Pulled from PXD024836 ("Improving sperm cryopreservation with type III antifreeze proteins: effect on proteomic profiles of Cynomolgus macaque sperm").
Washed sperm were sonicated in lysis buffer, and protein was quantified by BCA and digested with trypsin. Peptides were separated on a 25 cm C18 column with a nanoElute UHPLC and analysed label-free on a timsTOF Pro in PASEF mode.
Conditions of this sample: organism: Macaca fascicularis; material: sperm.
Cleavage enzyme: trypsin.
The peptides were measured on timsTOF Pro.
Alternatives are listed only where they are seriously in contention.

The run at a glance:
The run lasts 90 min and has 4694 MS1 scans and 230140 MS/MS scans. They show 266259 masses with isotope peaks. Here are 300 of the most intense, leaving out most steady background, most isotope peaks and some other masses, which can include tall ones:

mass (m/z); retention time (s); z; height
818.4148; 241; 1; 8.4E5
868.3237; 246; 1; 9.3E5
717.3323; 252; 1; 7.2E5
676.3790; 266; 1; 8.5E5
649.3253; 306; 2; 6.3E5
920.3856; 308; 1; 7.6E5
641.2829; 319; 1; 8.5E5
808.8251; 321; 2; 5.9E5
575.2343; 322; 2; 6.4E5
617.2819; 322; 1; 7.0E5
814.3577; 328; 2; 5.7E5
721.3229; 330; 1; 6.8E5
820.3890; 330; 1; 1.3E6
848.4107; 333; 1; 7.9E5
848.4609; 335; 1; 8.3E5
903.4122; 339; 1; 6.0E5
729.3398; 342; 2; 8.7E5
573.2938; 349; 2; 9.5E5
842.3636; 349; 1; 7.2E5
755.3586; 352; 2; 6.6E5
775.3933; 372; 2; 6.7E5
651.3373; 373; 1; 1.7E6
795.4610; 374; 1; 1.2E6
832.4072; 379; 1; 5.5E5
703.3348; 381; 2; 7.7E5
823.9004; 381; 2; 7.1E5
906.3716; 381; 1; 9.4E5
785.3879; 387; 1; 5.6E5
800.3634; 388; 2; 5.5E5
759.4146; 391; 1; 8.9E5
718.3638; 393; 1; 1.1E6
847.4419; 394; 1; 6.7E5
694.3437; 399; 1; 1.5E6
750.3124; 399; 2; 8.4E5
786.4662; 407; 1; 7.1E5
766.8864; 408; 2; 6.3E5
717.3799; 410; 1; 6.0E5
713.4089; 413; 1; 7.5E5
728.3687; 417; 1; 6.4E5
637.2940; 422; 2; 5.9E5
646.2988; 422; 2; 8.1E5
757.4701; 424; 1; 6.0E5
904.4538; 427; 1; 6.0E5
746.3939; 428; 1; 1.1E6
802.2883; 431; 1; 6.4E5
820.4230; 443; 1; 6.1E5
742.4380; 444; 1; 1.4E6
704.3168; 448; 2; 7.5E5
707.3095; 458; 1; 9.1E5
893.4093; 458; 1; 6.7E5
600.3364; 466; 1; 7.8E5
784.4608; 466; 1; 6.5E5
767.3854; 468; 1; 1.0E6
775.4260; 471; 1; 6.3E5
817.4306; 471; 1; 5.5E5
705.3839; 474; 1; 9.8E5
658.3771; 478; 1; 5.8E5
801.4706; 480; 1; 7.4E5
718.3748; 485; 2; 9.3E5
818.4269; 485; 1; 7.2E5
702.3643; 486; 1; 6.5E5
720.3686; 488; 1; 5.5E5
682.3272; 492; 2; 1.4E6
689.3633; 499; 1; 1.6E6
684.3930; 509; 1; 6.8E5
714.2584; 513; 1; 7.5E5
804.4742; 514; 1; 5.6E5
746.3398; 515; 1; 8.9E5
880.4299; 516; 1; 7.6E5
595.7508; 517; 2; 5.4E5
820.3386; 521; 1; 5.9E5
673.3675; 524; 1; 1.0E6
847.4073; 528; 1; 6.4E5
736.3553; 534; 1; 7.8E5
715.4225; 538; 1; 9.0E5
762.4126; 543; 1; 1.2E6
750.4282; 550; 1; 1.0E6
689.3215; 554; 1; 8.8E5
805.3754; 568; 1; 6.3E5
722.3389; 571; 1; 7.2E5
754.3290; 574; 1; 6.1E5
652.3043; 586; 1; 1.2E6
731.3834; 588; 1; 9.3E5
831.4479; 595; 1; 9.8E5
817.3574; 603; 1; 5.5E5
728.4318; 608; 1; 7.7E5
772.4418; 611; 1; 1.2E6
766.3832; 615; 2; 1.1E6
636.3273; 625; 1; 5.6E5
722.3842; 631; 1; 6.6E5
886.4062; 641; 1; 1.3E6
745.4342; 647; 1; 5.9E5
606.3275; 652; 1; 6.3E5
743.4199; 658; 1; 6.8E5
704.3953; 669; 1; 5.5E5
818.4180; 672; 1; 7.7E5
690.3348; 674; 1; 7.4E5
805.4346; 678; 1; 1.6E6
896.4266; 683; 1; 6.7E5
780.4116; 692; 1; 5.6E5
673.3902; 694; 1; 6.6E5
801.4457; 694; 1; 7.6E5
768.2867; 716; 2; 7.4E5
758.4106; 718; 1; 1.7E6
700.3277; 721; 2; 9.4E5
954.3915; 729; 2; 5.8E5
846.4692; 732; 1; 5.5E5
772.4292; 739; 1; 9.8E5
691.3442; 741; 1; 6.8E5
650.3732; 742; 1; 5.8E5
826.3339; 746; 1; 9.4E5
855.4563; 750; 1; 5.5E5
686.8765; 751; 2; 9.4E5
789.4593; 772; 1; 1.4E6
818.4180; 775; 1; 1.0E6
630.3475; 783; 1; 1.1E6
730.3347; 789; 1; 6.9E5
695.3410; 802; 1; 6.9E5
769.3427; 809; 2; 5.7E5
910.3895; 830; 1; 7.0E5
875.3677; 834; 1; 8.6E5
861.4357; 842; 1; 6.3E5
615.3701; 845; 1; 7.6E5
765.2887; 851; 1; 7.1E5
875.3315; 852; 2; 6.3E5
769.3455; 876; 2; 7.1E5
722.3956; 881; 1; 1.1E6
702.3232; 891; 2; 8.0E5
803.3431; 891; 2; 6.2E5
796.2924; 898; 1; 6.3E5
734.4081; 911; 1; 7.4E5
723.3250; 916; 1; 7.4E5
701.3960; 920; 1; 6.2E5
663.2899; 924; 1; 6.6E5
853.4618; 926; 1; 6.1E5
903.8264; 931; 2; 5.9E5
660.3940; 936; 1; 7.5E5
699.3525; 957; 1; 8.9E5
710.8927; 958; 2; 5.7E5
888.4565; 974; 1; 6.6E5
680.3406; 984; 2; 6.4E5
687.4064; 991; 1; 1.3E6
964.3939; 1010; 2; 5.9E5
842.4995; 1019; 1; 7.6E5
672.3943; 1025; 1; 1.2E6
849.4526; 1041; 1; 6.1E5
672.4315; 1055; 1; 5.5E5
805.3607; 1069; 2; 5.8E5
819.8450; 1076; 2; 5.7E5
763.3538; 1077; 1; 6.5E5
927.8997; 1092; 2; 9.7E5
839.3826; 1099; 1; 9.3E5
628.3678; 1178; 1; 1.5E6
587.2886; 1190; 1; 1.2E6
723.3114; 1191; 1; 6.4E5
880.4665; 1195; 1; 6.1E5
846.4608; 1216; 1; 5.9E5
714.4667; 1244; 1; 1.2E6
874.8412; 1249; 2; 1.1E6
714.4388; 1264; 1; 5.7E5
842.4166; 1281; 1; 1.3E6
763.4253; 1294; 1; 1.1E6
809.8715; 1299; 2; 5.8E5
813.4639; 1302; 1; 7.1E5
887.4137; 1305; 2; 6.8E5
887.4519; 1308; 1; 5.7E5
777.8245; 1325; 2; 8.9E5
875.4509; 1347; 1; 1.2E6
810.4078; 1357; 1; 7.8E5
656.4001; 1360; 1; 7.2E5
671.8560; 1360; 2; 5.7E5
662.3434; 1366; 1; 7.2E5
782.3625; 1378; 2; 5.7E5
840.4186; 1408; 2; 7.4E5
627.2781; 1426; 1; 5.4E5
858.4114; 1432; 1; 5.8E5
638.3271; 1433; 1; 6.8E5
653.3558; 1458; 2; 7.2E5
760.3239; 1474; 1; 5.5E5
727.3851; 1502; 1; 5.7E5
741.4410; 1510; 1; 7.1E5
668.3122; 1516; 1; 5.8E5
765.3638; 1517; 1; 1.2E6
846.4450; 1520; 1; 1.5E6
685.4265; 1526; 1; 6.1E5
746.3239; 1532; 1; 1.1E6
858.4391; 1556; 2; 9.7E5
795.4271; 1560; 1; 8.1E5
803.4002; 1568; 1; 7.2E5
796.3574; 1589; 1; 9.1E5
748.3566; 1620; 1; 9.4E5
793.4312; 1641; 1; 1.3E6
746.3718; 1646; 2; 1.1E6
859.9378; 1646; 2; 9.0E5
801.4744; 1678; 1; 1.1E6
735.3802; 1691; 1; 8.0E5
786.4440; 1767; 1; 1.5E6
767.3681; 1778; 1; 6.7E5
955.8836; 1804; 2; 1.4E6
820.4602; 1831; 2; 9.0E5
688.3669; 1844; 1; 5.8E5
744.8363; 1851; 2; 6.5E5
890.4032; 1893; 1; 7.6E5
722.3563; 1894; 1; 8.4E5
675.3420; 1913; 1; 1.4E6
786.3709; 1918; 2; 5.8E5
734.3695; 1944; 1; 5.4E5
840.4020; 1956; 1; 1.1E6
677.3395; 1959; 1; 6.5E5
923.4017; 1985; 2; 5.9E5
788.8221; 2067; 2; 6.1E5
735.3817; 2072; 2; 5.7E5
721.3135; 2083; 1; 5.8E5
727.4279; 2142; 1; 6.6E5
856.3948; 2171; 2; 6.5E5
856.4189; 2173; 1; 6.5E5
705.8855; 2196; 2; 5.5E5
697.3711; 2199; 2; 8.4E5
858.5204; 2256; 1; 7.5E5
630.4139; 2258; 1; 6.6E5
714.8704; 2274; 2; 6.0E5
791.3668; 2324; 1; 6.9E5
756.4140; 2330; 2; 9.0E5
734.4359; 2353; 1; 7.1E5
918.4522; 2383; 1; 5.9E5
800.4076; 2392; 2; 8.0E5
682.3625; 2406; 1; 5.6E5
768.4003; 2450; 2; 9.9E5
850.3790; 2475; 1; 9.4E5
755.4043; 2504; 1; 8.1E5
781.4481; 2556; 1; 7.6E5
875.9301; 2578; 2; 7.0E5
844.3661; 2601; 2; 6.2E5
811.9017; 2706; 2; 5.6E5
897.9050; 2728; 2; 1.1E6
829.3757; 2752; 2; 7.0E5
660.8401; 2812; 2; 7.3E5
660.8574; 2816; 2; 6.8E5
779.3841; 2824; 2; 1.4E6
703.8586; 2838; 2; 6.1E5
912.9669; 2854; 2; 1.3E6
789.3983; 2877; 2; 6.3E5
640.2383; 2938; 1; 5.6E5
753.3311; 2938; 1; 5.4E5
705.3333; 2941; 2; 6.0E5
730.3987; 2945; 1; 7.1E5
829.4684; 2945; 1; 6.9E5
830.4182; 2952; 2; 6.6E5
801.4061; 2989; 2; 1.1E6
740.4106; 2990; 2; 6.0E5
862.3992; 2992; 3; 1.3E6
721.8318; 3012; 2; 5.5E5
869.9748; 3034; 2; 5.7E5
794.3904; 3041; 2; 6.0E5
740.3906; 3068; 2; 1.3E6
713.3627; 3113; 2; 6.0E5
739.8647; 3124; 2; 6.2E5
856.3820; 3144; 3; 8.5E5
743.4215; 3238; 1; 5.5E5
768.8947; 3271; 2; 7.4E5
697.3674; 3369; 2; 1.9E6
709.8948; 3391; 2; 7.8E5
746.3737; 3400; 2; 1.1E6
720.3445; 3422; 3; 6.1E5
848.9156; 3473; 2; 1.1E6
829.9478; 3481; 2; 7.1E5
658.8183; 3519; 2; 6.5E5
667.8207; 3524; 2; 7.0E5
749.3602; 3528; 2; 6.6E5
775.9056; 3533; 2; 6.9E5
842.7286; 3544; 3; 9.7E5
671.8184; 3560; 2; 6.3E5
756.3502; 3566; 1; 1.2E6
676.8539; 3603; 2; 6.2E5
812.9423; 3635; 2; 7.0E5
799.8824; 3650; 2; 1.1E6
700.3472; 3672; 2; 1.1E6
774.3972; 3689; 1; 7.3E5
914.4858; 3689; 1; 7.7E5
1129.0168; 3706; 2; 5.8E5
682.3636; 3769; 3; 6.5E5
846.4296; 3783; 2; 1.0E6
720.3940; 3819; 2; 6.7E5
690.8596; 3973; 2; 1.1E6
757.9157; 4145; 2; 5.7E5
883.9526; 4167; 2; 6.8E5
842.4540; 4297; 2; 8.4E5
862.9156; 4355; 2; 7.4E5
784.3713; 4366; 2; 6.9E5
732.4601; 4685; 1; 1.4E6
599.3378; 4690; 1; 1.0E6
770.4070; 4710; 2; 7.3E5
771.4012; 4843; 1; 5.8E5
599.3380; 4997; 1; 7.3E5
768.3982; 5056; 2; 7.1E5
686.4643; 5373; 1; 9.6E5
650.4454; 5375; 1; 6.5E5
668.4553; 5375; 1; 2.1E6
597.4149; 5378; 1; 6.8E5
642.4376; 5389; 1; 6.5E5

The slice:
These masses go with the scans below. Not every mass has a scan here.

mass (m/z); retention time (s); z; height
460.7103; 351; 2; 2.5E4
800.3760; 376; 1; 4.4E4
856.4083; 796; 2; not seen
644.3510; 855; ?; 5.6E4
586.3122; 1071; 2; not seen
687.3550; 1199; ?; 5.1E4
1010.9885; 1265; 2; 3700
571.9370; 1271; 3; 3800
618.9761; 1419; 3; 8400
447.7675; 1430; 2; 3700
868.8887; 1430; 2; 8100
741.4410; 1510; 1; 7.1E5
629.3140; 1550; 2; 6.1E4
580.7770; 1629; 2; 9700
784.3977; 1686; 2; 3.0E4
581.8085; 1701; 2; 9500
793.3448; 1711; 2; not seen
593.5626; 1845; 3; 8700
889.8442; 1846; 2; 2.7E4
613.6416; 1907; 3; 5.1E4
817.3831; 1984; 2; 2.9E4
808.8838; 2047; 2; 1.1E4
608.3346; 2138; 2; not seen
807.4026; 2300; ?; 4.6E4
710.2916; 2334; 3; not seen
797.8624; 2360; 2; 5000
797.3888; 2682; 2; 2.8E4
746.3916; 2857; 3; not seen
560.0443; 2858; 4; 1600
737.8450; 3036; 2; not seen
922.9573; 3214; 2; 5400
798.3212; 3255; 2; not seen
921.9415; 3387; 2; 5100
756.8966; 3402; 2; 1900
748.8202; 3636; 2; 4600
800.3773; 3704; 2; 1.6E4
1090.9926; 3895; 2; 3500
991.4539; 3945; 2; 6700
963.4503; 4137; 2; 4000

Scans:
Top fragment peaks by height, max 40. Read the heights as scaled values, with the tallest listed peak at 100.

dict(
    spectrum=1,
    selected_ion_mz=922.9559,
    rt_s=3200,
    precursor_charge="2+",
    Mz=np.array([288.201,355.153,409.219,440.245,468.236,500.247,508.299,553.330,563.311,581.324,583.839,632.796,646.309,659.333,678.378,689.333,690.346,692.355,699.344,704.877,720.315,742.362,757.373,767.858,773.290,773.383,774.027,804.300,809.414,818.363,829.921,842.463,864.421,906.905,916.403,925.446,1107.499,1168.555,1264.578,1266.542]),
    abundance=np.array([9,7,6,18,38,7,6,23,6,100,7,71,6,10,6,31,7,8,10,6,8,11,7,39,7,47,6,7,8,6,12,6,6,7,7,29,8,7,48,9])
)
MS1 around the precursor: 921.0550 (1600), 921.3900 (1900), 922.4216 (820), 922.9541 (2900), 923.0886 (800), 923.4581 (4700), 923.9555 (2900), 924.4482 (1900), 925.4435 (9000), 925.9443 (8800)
Possible peptides:
1. GEIPALPPC(+57.02)TFTGSEIR - 90%
Peak annotations:
288.201 y2
440.245 a5
468.236 b5
553.330 a6
563.311 b6-H2O
581.324 b6
632.796 y11(2+)
678.378 b7
689.333 y12(2+)
773.383 y14(2+)
809.414 y7
829.921 y15(2+)
1264.578 y11

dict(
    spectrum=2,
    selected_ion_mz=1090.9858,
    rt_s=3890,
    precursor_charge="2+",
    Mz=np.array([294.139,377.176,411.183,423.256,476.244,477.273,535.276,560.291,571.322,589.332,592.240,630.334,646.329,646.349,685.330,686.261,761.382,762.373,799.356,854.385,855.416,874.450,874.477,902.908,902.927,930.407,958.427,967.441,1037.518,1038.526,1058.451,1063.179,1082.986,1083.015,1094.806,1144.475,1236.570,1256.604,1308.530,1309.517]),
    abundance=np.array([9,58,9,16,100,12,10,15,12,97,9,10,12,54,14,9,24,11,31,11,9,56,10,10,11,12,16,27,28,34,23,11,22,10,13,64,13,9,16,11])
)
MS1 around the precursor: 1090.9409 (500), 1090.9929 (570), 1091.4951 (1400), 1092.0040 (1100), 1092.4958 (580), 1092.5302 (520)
Possible peptides:
1. TFQVLGDLYSEEDC(+57.02)TYLK - 90%
Peak annotations:
377.176 b3
423.256 y3
476.244 b4
571.322 b5-H2O
589.332 b5
646.349 b6
761.382 b7
799.356 y6
874.477 b8
902.927 y15(2+)
958.427 y16-NH3(2+)
1037.518 b9
1038.526 b9 iso1
1144.475 y9
1236.570 b11-NH3

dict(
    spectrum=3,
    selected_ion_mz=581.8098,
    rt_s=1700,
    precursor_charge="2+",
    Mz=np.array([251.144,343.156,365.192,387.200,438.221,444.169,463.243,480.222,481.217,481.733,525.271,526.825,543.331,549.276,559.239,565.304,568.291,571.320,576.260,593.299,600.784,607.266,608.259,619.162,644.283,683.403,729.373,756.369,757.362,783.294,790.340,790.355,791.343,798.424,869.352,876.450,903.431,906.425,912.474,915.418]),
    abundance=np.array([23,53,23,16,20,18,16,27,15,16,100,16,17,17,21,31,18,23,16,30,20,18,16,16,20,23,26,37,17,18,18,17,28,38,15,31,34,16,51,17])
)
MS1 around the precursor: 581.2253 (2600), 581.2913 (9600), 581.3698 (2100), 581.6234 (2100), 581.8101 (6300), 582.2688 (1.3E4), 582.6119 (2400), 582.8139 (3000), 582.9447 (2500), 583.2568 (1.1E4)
Possible peptides:
1. LHNDLYFIK - 99%
Peak annotations:
251.144 b2
343.156 internal-NDL
365.192 b3
480.222 b4
525.271 y8(2+)
565.304 a5
593.299 b5
683.403 y5
756.369 b6
798.424 y6
903.431 b7
912.474 y7

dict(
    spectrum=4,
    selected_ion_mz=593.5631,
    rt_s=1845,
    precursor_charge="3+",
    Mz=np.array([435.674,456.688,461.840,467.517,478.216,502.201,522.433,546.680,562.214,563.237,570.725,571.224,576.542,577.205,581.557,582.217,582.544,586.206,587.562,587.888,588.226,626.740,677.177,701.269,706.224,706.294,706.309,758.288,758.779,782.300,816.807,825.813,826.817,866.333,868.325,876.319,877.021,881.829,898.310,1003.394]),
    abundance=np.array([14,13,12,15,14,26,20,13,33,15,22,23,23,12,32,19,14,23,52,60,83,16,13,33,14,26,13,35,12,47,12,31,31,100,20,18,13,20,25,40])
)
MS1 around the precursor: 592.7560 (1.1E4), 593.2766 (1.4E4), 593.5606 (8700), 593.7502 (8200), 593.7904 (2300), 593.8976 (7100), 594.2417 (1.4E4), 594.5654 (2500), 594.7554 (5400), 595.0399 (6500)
Possible peptides:
1. QSYMEHHC(+57.02)NNSTDR - 90%
Peak annotations:
467.517 y11(3+)
478.216 y4
502.201 y8(2+)
562.214 y9-NH3(2+)
570.725 y9(2+)
571.224 y9(2+) iso1
587.562 precursor-H2O(3+)
587.888 precursor-NH3(3+)
588.226 precursor-NH3(3+) iso1
626.740 y10-NH3(2+)
706.309 y6
758.288 b6-H2O
782.300 y12(2+)
816.807 y13-H2O(2+)
825.813 y13(2+)
866.333 y7
1003.394 y8

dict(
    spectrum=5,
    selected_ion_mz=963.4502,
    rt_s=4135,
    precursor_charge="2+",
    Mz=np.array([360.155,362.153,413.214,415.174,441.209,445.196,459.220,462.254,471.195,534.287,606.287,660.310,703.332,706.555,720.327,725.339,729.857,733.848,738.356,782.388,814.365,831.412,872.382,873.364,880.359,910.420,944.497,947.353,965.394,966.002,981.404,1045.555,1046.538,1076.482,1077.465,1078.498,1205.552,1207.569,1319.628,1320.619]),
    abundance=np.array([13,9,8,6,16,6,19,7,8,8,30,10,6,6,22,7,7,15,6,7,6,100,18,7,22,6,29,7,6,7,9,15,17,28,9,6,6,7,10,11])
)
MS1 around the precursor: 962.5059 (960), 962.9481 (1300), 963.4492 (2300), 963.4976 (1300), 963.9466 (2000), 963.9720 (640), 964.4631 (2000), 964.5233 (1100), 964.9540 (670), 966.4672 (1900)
Possible peptides:
1. (-17.03)-QFSIFNC(+57.02)TLPSEASVDK - 90%
Peak annotations:
441.209 b4-H2O
459.220 b4
606.287 b5
720.327 b6
725.339 y13-H2O(2+)
880.359 b7
981.404 b8
1046.538 y10
1076.482 b9-H2O
1077.465 b9-NH3

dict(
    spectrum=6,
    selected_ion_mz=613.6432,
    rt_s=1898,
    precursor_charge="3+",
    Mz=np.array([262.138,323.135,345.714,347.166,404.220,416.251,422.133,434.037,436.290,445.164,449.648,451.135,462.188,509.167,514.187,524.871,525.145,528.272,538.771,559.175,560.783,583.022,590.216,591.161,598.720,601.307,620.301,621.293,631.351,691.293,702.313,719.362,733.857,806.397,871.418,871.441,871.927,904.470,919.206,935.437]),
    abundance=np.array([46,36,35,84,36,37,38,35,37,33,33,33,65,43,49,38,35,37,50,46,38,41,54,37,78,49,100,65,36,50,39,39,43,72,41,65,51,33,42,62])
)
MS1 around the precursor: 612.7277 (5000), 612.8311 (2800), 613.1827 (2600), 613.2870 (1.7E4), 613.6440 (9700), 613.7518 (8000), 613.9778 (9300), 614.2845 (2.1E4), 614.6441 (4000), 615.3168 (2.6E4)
Possible peptides:
1. PPIKPNAGEESVMNLDK - 90%
Peak annotations:
262.138 y2
436.290 b4
560.783 b11(2+)
601.307 b12-H2O(2+)
620.301 y5
702.313 y13(2+)
719.362 y6
806.397 y7
871.441 y16(2+)
904.470 b9
935.437 y8

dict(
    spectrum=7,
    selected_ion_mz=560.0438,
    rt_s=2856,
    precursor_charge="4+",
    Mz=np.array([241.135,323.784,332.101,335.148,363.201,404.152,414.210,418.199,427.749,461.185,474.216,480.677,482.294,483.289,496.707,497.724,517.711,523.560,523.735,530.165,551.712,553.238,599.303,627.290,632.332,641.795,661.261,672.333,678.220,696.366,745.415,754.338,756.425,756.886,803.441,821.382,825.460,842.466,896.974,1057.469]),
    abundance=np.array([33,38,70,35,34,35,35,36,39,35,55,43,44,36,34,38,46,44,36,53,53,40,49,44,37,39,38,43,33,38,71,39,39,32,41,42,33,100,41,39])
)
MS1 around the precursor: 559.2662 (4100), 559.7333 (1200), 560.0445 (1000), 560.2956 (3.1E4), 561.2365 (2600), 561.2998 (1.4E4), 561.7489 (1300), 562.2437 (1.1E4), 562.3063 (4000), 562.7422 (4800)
Possible peptides:
1. VLSEDAIHTATEKPLGELWK - 60%
2. other - 40%
Peak annotations:
632.332 y5
745.415 y6
803.441 b15(2+)
825.460 y7-NH3
842.466 y7

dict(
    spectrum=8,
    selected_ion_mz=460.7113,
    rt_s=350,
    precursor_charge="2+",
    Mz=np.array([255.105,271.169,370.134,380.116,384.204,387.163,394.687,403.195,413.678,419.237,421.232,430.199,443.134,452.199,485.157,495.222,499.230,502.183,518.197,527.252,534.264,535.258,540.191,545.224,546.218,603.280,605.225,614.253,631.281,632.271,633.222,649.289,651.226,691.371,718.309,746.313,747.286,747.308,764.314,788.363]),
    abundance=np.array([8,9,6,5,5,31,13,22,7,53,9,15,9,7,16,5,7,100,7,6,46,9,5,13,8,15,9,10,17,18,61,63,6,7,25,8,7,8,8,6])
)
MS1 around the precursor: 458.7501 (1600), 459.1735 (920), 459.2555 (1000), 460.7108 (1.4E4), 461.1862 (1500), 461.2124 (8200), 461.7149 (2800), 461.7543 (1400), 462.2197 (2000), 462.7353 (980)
Possible peptides:
1. DRDDMIR - 99%
Peak annotations:
255.105 b2-NH3
271.169 y2-NH3
370.134 b3-NH3
387.163 b3
394.687 y6-NH3(2+)
403.195 y6(2+)
419.237 y3
452.199 precursor-NH3(2+)
485.157 b4-NH3
502.183 b4
518.197 internal-RDDM
534.264 y4
605.225 a5
631.281 y5-H2O
632.271 y5-NH3
633.222 b5
649.289 y5
718.309 a6
746.313 b6
788.363 y6-NH3

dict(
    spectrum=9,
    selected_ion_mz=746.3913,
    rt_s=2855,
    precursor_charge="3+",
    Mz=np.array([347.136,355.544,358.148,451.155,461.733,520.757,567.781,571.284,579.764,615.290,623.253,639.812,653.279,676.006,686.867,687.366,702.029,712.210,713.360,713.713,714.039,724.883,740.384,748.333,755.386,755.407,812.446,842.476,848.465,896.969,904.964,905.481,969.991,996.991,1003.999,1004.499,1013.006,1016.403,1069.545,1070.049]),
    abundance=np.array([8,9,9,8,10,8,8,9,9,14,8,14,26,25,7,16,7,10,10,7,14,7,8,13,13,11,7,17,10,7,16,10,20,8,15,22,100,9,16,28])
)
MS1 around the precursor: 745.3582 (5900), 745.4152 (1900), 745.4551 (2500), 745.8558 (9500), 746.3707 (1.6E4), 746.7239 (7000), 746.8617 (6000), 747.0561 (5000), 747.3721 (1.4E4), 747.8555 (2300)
Possible peptides:
1. VLSEDAIHTATEKPLGELWK - 90%
Peak annotations:
615.290 b6
686.867 y12(2+)
740.384 precursor-H2O(3+)
842.476 y7
904.964 y16(2+)
1003.999 y18-H2O(2+)
1004.499 y18-NH3(2+)
1013.006 y18(2+)
1069.545 y19(2+)
1070.049 y19(2+) iso1

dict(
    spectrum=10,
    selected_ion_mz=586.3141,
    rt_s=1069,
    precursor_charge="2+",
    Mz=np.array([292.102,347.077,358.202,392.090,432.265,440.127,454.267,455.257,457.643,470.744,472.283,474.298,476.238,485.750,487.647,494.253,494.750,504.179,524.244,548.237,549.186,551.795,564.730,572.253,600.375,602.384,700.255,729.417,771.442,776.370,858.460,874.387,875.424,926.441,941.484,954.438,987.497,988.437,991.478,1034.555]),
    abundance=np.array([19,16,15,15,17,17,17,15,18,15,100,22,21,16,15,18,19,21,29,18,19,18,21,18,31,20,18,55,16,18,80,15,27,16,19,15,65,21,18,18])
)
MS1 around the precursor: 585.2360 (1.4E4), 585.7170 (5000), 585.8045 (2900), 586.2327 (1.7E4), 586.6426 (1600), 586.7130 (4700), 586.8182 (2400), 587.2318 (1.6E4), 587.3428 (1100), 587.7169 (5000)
Possible peptides:
1. ALEEEKPSLR - 99%
Peak annotations:
358.202 y3-NH3
454.267 y4-H2O
455.257 y4-NH3
472.283 y4
494.253 y8(2+)
572.253 b5
600.375 y5
729.417 y6
858.460 y7
987.497 y8

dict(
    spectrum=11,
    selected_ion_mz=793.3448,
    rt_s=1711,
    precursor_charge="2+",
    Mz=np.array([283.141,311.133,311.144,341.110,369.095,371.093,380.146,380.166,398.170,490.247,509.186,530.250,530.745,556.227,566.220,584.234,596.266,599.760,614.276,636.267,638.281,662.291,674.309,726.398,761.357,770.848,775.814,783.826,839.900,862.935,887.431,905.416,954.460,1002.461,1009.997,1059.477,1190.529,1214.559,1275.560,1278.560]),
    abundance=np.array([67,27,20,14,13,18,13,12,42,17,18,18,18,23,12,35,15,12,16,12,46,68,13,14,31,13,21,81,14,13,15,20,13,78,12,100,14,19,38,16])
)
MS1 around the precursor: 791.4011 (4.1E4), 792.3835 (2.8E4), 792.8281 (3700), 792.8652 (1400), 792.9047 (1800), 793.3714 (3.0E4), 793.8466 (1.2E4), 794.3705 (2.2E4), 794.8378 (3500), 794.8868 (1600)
Possible peptides:
1. FYSEGPGSVGDDLDK - 99%
Peak annotations:
283.141 a2
311.144 b2
380.166 b3-H2O
398.170 b3
490.247 y4
530.250 y11(2+)
566.220 b5-H2O
584.234 b5
638.281 y13(2+)
662.291 y6
761.357 y7
905.416 y9
1002.461 y10
1059.477 y11
1275.560 y13

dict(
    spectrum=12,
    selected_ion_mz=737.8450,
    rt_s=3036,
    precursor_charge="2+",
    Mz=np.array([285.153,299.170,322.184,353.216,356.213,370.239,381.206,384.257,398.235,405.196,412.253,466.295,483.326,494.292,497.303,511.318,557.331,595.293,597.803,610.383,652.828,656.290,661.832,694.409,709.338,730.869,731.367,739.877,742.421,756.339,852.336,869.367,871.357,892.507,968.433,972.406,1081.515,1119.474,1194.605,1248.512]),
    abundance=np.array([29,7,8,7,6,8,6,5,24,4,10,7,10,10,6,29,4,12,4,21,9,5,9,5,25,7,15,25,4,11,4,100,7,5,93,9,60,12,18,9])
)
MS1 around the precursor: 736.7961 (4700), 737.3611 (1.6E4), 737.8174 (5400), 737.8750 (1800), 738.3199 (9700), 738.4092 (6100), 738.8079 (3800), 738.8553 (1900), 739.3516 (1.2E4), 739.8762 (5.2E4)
Possible peptides:
1. LLEFTDTSYEEK - 90%
Peak annotations:
356.213 b3
405.196 y3
756.339 y6
871.357 y7
972.406 y8
1119.474 y9
1248.512 y10

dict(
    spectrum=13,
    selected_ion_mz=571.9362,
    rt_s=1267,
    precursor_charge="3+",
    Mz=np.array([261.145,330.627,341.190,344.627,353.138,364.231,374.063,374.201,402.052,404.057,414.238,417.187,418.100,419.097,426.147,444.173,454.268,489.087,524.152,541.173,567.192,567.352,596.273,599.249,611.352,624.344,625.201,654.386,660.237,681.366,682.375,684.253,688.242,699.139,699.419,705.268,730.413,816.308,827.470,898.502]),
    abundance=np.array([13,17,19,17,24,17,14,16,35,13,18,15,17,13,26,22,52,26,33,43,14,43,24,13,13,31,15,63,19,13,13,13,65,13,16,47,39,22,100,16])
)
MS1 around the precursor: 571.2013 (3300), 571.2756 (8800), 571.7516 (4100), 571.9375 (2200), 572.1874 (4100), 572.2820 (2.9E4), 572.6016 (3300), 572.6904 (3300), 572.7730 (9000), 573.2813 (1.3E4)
Possible peptides:
1. C(+57.02)QHDFQAPYLLHGK - 99%
Peak annotations:
341.190 y3
344.627 b5(2+)
364.231 internal-LLH
374.201 internal-PYL
414.238 y7(2+)
426.147 b3
444.173 b7(2+)
454.268 y4
524.152 b4-NH3
541.173 b4
567.352 y5
624.344 internal-PYLLH
681.366 internal-PYLLHG
688.242 b5
730.413 y6
816.308 b6
827.470 y7
898.502 y8

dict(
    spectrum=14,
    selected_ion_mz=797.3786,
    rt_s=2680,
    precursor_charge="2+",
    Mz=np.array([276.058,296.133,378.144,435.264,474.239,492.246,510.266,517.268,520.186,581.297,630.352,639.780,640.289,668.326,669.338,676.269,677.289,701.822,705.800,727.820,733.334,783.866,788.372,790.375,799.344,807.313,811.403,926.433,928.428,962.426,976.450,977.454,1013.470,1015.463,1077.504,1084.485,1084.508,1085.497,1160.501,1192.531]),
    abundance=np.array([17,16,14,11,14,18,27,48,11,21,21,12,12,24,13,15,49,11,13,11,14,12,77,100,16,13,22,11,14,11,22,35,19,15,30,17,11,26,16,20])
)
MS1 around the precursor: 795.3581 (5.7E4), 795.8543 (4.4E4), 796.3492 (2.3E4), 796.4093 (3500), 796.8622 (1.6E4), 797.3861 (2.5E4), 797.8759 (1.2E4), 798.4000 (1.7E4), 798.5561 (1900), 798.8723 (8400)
Possible peptides:
1. HGTTLASDFNDFIR - 90%
Peak annotations:
296.133 b3
435.264 y3
492.246 b5-H2O
510.266 b5
581.297 b6
668.326 b7
701.822 b13-NH3(2+)
788.372 precursor-H2O(2+)
811.403 y6
926.433 y7
1013.470 y8
1084.508 y9

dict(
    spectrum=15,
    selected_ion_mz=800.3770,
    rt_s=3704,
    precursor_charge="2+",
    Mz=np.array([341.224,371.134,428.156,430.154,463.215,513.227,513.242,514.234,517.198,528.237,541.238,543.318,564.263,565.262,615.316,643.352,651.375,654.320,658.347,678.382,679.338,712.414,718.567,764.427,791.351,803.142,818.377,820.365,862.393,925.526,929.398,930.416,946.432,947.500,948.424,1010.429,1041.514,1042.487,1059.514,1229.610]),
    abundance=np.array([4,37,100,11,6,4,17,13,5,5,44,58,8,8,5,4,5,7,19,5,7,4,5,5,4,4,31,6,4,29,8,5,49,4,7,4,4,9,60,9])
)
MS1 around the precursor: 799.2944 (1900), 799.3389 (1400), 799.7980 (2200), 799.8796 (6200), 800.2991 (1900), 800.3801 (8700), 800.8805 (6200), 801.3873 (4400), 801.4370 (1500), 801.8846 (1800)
Possible peptides:
1. C(+57.02)VQ(-17.03)GILQC(+57.02)DPGTIR - 70%
2. other - 30%
Peak annotations:
371.134 b3
428.156 b4
513.242 a5
517.198 internal-LQC(+57.02)D
541.238 b5
543.318 y5
615.316 y11(2+)
654.320 b6
658.347 y6
818.377 y7
929.398 y8-NH3
946.432 y8
1041.514 y9-H2O
1042.487 y9-NH3
1059.514 y9
1229.610 y11

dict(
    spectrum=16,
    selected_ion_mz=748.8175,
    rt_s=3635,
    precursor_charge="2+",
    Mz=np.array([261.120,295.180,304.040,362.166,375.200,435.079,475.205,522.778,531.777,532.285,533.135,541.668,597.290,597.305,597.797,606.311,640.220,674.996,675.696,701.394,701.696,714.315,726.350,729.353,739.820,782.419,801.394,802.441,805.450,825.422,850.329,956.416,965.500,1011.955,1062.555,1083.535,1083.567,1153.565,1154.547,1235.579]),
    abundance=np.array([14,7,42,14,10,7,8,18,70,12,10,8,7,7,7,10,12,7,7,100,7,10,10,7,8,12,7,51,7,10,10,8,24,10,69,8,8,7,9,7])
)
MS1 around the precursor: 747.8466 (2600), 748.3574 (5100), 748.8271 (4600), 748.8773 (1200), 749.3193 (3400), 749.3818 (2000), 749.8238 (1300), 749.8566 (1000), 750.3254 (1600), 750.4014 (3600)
Possible peptides:
1. C(+39.99)C(+57.02)MPYTPIC(+57.02)IAK - 40%
2. other - 60%
Peak annotations:
261.120 internal-PY
304.040 b2
362.166 internal-PYT
435.079 b3
522.778 y9-H2O(2+)
531.777 y9(2+)
597.305 y10(2+)
701.394 y6
739.820 precursor-H2O(2+)
802.441 y7
965.500 y8
1062.555 y9

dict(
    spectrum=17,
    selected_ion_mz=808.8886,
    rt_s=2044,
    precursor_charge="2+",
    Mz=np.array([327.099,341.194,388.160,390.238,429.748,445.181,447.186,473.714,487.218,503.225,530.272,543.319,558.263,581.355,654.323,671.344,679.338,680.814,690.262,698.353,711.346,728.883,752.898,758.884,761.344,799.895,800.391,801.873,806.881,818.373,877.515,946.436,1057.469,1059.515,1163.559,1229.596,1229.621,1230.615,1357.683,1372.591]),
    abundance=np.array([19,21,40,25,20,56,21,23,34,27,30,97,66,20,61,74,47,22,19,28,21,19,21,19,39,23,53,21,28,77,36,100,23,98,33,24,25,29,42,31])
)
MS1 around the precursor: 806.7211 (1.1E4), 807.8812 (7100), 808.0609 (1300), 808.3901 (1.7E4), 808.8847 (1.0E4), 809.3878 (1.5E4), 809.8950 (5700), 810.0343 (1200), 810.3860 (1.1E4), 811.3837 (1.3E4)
Possible peptides:
1. C(+57.02)VQGILQC(+57.02)DPGTIR - 99%
Peak annotations:
388.160 b3
445.181 b4
473.714 y8(2+)
530.272 y9(2+)
543.319 y5
558.263 b5
654.323 b6-NH3
671.344 b6
679.338 y12(2+)
728.883 y13(2+)
799.895 precursor-H2O(2+)
800.391 precursor-NH3(2+)
818.373 y7
946.436 y8
1059.515 y9
1229.621 y11
1230.615 y11 iso1
1357.683 y12

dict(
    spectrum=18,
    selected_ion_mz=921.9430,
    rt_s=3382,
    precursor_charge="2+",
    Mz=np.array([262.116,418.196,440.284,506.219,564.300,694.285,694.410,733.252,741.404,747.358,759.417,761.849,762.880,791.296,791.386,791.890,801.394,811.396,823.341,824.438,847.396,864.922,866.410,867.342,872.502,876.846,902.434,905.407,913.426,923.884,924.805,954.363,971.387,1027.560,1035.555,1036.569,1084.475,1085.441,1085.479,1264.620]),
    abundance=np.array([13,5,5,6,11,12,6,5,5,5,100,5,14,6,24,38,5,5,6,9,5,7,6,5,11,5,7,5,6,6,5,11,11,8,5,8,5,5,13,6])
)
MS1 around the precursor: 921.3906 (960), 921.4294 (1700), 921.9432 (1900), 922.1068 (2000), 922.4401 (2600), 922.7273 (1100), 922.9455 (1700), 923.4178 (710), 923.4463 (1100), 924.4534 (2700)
Possible peptides:
1. NFGPYDNYIPVSELSK - 99%
Peak annotations:
262.116 b2
506.219 internal-DNYI
694.285 b6
741.404 y7-H2O
759.417 y7
762.880 y13(2+)
791.296 b7-NH3
791.386 y14(2+)
791.890 y14(2+) iso1
864.922 y15(2+)
872.502 y8
913.426 precursor-NH3(2+)
954.363 b8-NH3
971.387 b8
1035.555 y9
1084.475 b9
1264.620 y11

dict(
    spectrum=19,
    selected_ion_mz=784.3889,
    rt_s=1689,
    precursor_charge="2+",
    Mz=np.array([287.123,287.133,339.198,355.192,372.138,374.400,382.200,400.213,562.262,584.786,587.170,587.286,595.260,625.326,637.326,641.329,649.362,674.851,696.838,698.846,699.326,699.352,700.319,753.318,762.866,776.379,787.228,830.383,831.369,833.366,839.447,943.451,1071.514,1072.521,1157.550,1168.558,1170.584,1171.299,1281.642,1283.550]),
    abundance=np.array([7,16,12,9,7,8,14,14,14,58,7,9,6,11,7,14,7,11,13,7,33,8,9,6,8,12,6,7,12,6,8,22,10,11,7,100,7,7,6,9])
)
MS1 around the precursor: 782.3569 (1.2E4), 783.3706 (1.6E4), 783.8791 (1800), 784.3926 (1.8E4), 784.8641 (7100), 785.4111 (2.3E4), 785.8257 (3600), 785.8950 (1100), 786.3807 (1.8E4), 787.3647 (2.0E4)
Possible peptides:
1. SAQLPQIMHGC(+57.02)GIR - 90%
Peak annotations:
287.133 b3
339.198 internal-QLP
382.200 b4-H2O
400.213 b4
562.262 y5
584.786 y10(2+)
625.326 b6
641.329 y11(2+)
696.838 y12-NH3(2+)
699.326 y6
830.383 y7
943.451 y8
1071.514 y9
1072.521 y9 iso1
1168.558 y10
1281.642 y11

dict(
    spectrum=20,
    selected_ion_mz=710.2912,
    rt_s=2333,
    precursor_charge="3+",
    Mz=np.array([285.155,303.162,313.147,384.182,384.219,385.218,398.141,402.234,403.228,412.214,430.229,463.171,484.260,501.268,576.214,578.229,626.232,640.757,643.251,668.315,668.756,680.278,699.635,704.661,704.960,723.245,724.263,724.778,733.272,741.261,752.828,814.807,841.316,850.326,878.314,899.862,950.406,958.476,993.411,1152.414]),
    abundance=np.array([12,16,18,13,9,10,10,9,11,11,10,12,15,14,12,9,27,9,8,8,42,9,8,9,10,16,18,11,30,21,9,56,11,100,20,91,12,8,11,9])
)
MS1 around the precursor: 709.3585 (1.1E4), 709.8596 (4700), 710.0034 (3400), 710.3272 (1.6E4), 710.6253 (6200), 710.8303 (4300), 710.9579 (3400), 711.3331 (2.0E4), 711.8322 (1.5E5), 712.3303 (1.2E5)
Possible peptides:
1. GSSVVAYEGQSWHDYC(+57.02)FH - 99%
Peak annotations:
313.147 b4-H2O
402.234 a5
412.214 b5-H2O
430.229 b5
463.171 y3
501.268 b6
576.214 y8(2+)
626.232 y4
668.756 y10(2+)
723.245 y5-H2O
724.263 y11-H2O(2+)
733.272 y11(2+)
741.261 y5
814.807 y12(2+)
841.316 y13-H2O(2+)
850.326 y13(2+)
878.314 y6
899.862 y14(2+)

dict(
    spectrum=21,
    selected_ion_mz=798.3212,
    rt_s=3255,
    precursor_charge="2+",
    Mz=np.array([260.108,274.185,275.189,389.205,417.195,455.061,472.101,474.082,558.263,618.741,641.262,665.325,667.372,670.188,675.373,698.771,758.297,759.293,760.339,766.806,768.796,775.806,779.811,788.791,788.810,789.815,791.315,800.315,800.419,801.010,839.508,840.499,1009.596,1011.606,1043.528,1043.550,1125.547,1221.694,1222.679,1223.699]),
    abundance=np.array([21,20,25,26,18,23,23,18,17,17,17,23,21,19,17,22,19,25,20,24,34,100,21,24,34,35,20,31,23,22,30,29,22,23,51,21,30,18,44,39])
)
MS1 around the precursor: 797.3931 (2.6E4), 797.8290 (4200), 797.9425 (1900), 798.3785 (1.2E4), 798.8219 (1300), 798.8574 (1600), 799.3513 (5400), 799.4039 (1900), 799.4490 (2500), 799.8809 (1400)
Possible peptides: no reliable match

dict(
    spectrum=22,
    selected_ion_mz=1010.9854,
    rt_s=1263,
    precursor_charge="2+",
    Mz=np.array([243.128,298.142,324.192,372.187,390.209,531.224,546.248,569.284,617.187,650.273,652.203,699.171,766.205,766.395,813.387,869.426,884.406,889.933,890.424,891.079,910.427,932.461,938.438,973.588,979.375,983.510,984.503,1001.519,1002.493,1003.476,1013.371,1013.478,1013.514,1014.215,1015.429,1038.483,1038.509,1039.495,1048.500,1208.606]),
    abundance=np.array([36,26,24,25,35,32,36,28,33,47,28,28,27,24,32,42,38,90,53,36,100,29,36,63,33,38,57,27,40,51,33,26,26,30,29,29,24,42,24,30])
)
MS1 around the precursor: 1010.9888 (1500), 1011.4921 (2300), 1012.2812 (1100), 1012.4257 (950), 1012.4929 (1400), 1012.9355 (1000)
Possible peptides:
1. LEPTQDSLVQPESHAQNK - 55%
2. other - 45%
Peak annotations:
372.187 y3-NH3
569.284 b5
813.387 y7
889.933 y16(2+)
910.427 y8
983.510 b9
1002.493 precursor-NH3(2+)
1038.509 y9
1208.606 b11

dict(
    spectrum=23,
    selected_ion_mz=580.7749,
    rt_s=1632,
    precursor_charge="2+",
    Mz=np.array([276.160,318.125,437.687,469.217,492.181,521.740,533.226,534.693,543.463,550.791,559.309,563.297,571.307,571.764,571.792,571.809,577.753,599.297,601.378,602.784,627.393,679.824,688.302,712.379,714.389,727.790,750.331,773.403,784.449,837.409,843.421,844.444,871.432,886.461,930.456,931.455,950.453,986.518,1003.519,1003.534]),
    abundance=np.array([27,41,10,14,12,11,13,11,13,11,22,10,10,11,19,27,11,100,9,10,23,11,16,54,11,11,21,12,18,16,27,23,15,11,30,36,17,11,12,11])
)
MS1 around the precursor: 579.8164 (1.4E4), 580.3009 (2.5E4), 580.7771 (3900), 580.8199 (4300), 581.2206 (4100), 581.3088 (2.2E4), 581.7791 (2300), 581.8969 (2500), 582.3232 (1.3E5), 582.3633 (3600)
Possible peptides:
1. ETSMIHWTR - 98%
Peak annotations:
276.160 y2
318.125 b3
469.217 internal-SMIH
571.764 precursor-H2O(2+)
599.297 y4
712.379 y5
843.421 y6
930.456 y7

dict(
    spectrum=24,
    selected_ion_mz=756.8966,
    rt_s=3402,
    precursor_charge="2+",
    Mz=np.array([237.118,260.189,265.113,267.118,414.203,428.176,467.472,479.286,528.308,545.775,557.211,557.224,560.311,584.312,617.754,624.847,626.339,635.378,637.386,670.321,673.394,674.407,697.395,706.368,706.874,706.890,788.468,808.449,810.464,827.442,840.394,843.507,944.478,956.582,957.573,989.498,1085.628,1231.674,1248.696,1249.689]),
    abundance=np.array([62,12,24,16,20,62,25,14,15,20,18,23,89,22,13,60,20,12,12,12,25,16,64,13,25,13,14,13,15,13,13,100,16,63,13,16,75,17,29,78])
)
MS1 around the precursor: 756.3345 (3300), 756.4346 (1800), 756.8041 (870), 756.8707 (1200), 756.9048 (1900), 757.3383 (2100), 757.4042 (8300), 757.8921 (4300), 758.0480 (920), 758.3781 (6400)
Possible peptides:
1. TYYELGILHYLK - 99%
Peak annotations:
237.118 a2
260.189 y2
265.113 b2
428.176 b3
545.775 b9(2+)
557.224 b4
560.311 y4
624.847 y10(2+)
673.394 y5
706.368 y11(2+)
840.394 b7
843.507 y7
956.582 y8
1085.628 y9
1231.674 y10-NH3
1248.696 y10

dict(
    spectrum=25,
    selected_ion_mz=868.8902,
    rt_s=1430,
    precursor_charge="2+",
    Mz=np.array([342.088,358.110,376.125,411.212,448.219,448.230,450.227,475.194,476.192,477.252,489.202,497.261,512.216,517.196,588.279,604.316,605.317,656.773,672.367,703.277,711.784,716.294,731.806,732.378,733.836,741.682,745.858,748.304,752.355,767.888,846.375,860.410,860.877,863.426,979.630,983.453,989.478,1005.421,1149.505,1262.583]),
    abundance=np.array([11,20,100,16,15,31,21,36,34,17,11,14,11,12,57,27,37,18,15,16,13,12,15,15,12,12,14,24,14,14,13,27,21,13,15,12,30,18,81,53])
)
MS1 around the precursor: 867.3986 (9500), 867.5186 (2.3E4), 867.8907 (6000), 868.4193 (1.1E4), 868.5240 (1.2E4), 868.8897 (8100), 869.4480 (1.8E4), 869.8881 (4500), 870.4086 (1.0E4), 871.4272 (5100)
Possible peptides:
1. C(+57.02)SQVLC(+57.02)QEQGVC(+57.02)IR - 99%
Peak annotations:
358.110 b3-H2O
376.125 b3
448.230 y3
475.194 b4
588.279 b5
604.316 y5
732.378 y6
748.304 b6
989.478 y8
1005.421 b8
1149.505 y9
1262.583 y10

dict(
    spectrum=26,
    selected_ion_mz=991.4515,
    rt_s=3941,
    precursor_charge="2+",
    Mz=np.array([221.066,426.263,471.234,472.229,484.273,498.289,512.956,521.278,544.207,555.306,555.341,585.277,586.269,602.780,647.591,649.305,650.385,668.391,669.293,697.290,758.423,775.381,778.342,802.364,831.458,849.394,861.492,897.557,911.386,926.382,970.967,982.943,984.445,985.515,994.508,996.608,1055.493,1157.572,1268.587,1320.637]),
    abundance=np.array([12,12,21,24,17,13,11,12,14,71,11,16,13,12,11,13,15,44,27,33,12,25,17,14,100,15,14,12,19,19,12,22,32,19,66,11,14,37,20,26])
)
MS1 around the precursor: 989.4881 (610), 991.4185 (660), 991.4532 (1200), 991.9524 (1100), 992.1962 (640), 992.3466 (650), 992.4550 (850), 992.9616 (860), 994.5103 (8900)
Possible peptides:
1. IGNWNEDVYLEEELMK - 90%
Peak annotations:
471.234 b4
585.277 b5
697.290 b6-NH3
849.394 y13(2+)
911.386 b8-NH3
982.943 precursor-NH3(2+)
1268.587 y10

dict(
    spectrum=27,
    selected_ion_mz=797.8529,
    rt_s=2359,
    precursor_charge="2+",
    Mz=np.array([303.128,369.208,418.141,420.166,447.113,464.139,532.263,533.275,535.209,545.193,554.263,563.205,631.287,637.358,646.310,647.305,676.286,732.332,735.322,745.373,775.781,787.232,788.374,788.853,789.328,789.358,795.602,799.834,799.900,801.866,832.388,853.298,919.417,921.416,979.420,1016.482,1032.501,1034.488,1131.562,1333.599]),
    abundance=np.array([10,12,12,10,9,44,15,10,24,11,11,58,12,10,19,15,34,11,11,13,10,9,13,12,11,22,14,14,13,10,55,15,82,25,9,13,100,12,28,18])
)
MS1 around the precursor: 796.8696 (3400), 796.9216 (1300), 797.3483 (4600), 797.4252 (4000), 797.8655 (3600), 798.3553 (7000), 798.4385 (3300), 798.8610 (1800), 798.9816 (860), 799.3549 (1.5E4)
Possible peptides:
1. C(+57.02)TSDVLSWNEVER - 99%
Peak annotations:
464.139 b4
532.263 y4
535.209 a5
545.193 b5-H2O
563.205 b5
646.310 y5
676.286 b6
788.853 precursor-H2O(2+)
789.328 precursor-NH3(2+)
789.358 precursor-H2O(2+) iso1
832.388 y6
919.417 y7
1032.501 y8
1131.562 y9
1333.599 y11

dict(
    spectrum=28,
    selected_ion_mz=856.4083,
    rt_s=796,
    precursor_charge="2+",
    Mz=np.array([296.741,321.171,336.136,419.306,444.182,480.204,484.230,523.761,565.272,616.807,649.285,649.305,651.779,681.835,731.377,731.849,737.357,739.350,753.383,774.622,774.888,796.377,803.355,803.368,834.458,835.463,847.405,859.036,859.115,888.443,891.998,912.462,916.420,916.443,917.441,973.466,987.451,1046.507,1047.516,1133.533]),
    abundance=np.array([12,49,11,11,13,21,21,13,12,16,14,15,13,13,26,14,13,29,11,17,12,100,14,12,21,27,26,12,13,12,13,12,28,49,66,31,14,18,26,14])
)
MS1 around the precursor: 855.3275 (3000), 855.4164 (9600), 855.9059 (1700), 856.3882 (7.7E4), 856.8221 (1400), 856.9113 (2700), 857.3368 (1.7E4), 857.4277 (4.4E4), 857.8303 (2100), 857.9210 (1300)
Possible peptides:
1. YSTQVSHIGPGTYSSK - 99%
Peak annotations:
321.171 y3
480.204 b4
484.230 y4
523.761 y10(2+)
616.807 y12(2+)
649.285 b6-NH3
731.377 y14(2+)
739.350 y7
774.888 y15(2+)
796.377 y8
803.368 b7
847.405 precursor-H2O(2+)
888.443 a8
916.443 b8
973.466 b9
1046.507 y10
1133.533 y11

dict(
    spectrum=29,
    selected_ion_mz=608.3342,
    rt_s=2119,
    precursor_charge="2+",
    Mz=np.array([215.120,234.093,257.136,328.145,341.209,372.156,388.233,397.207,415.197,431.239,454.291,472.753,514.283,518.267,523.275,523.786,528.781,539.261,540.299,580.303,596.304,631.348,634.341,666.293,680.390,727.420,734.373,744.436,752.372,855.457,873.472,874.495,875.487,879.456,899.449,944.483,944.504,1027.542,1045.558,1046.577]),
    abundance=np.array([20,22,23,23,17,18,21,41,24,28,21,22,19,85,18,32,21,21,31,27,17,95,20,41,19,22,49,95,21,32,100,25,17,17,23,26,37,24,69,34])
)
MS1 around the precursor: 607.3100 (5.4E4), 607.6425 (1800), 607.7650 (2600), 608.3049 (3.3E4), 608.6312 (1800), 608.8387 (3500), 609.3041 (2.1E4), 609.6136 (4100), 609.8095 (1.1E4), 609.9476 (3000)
Possible peptides:
1. AVTAELLSHFK - 99%
Peak annotations:
431.239 y3
472.753 y8(2+)
514.283 y9-H2O(2+)
518.267 y4
523.275 y9(2+)
631.348 y5
680.390 b7-H2O
727.420 y6-NH3
744.436 y6
855.457 y7-H2O
873.472 y7
944.504 y8
1027.542 y9-H2O
1045.558 y9

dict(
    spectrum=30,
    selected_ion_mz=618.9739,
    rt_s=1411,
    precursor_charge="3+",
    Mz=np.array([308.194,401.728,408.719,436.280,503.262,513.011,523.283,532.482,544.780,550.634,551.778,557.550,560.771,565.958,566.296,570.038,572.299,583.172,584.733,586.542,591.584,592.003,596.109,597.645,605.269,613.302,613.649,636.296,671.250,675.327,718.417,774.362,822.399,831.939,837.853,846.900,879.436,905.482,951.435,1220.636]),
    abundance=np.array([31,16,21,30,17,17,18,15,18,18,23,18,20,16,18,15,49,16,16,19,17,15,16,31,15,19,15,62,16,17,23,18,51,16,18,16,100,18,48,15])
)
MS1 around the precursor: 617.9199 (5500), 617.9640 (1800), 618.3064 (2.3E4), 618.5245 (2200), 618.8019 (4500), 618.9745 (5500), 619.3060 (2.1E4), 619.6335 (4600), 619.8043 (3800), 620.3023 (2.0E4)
Relative to scan 6, this peptide measures about 15.99 Da heavier. Shifted by that mass, divided by the ion's charge: that scan's y5 to 636.296, y7 to 822.399, y8 to 951.435, y16(2+) to 879.436.
Possible peptides:
1. PPIKPNAGEESVM(+15.99)NLDK - 90%
Peak annotations:
308.194 b3
551.778 b11-H2O(2+)
572.299 y5-CH4SO
597.645 precursor-CH4SO(3+)
613.302 precursor-NH3(3+)
636.296 y5
718.417 b7
774.362 y14(2+)
822.399 y7
879.436 y16(2+)
951.435 y8

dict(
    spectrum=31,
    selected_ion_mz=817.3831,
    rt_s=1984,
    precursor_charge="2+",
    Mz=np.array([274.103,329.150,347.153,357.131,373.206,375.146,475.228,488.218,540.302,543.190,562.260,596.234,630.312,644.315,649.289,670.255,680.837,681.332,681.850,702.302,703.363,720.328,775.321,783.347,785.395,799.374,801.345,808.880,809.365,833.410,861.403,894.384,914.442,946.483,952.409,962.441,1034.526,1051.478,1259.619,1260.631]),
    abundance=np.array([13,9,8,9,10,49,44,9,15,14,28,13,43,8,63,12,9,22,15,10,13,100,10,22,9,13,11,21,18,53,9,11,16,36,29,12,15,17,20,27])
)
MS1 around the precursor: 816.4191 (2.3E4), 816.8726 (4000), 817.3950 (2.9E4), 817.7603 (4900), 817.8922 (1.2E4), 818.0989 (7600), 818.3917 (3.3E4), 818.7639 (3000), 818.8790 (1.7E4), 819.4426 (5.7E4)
Possible peptides:
1. ASDTPESLLASSPAC(+57.02)K - 90%
Peak annotations:
274.103 b3
347.153 a4
375.146 b4
475.228 y4
540.302 internal-PESLL
562.260 y5
630.312 y12(2+)
649.289 y6
670.255 b7-H2O
680.837 y13(2+)
720.328 y7
783.347 b8-H2O
833.410 y8
914.442 b9
1259.619 y12
1260.631 y12 iso1

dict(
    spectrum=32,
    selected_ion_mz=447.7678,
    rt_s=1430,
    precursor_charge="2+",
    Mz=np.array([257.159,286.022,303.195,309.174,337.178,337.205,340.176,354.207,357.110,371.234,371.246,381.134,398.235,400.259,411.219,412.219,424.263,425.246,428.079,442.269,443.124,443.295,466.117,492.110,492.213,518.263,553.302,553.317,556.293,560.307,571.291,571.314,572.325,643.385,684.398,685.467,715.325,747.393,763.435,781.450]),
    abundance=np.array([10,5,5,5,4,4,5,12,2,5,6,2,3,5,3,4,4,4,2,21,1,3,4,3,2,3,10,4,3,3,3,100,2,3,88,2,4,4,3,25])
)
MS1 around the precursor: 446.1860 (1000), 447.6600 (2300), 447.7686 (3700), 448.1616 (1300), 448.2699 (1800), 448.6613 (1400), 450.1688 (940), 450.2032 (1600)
Possible peptides:
1. LPIEAPVR - 99%
Peak annotations:
257.159 y2-NH3
354.207 y3-NH3
371.234 y3
411.219 internal-PIEA
424.263 y4-H2O
425.246 y4-NH3
442.269 y4
553.302 y5-H2O
571.314 y5
684.398 y6
763.435 y7-H2O
781.450 y7

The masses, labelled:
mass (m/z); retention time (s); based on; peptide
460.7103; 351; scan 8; DRDDMIR
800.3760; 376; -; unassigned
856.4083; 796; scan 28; YSTQVSHIGPGTYSSK
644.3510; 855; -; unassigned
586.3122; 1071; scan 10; ALEEEKPSLR
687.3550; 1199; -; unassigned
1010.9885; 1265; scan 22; LEPTQDSLVQPESHAQNK (uncertain)
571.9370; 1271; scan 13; C(+57.02)QHDFQAPYLLHGK
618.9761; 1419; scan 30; PPIKPNAGEESVM(+15.99)NLDK
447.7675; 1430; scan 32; LPIEAPVR
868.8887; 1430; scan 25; C(+57.02)SQVLC(+57.02)QEQGVC(+57.02)IR
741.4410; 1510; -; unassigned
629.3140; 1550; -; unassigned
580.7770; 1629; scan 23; ETSMIHWTR
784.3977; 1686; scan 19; SAQLPQIMHGC(+57.02)GIR
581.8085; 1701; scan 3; LHNDLYFIK
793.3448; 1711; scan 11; FYSEGPGSVGDDLDK
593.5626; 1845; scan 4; QSYMEHHC(+57.02)NNSTDR
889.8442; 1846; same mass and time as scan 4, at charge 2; QSYMEHHC(+57.02)NNSTDR
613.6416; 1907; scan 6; PPIKPNAGEESVMNLDK
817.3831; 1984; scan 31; ASDTPESLLASSPAC(+57.02)K
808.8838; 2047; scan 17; C(+57.02)VQGILQC(+57.02)DPGTIR
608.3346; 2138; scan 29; AVTAELLSHFK
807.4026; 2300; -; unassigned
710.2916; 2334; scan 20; GSSVVAYEGQSWHDYC(+57.02)FH
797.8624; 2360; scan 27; C(+57.02)TSDVLSWNEVER
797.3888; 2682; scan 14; HGTTLASDFNDFIR
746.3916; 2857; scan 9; VLSEDAIHTATEKPLGELWK
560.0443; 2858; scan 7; VLSEDAIHTATEKPLGELWK (uncertain)
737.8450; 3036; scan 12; LLEFTDTSYEEK
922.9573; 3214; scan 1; GEIPALPPC(+57.02)TFTGSEIR
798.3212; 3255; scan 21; unassigned
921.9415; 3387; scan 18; NFGPYDNYIPVSELSK
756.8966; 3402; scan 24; TYYELGILHYLK
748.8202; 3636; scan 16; C(+39.99)C(+57.02)MPYTPIC(+57.02)IAK (only a guess)
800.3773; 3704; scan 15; C(+57.02)VQ(-17.03)GILQC(+57.02)DPGTIR (uncertain)
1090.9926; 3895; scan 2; TFQVLGDLYSEEDC(+57.02)TYLK
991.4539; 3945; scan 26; IGNWNEDVYLEEELMK
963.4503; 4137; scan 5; (-17.03)-QFSIFNC(+57.02)TLPSEASVDK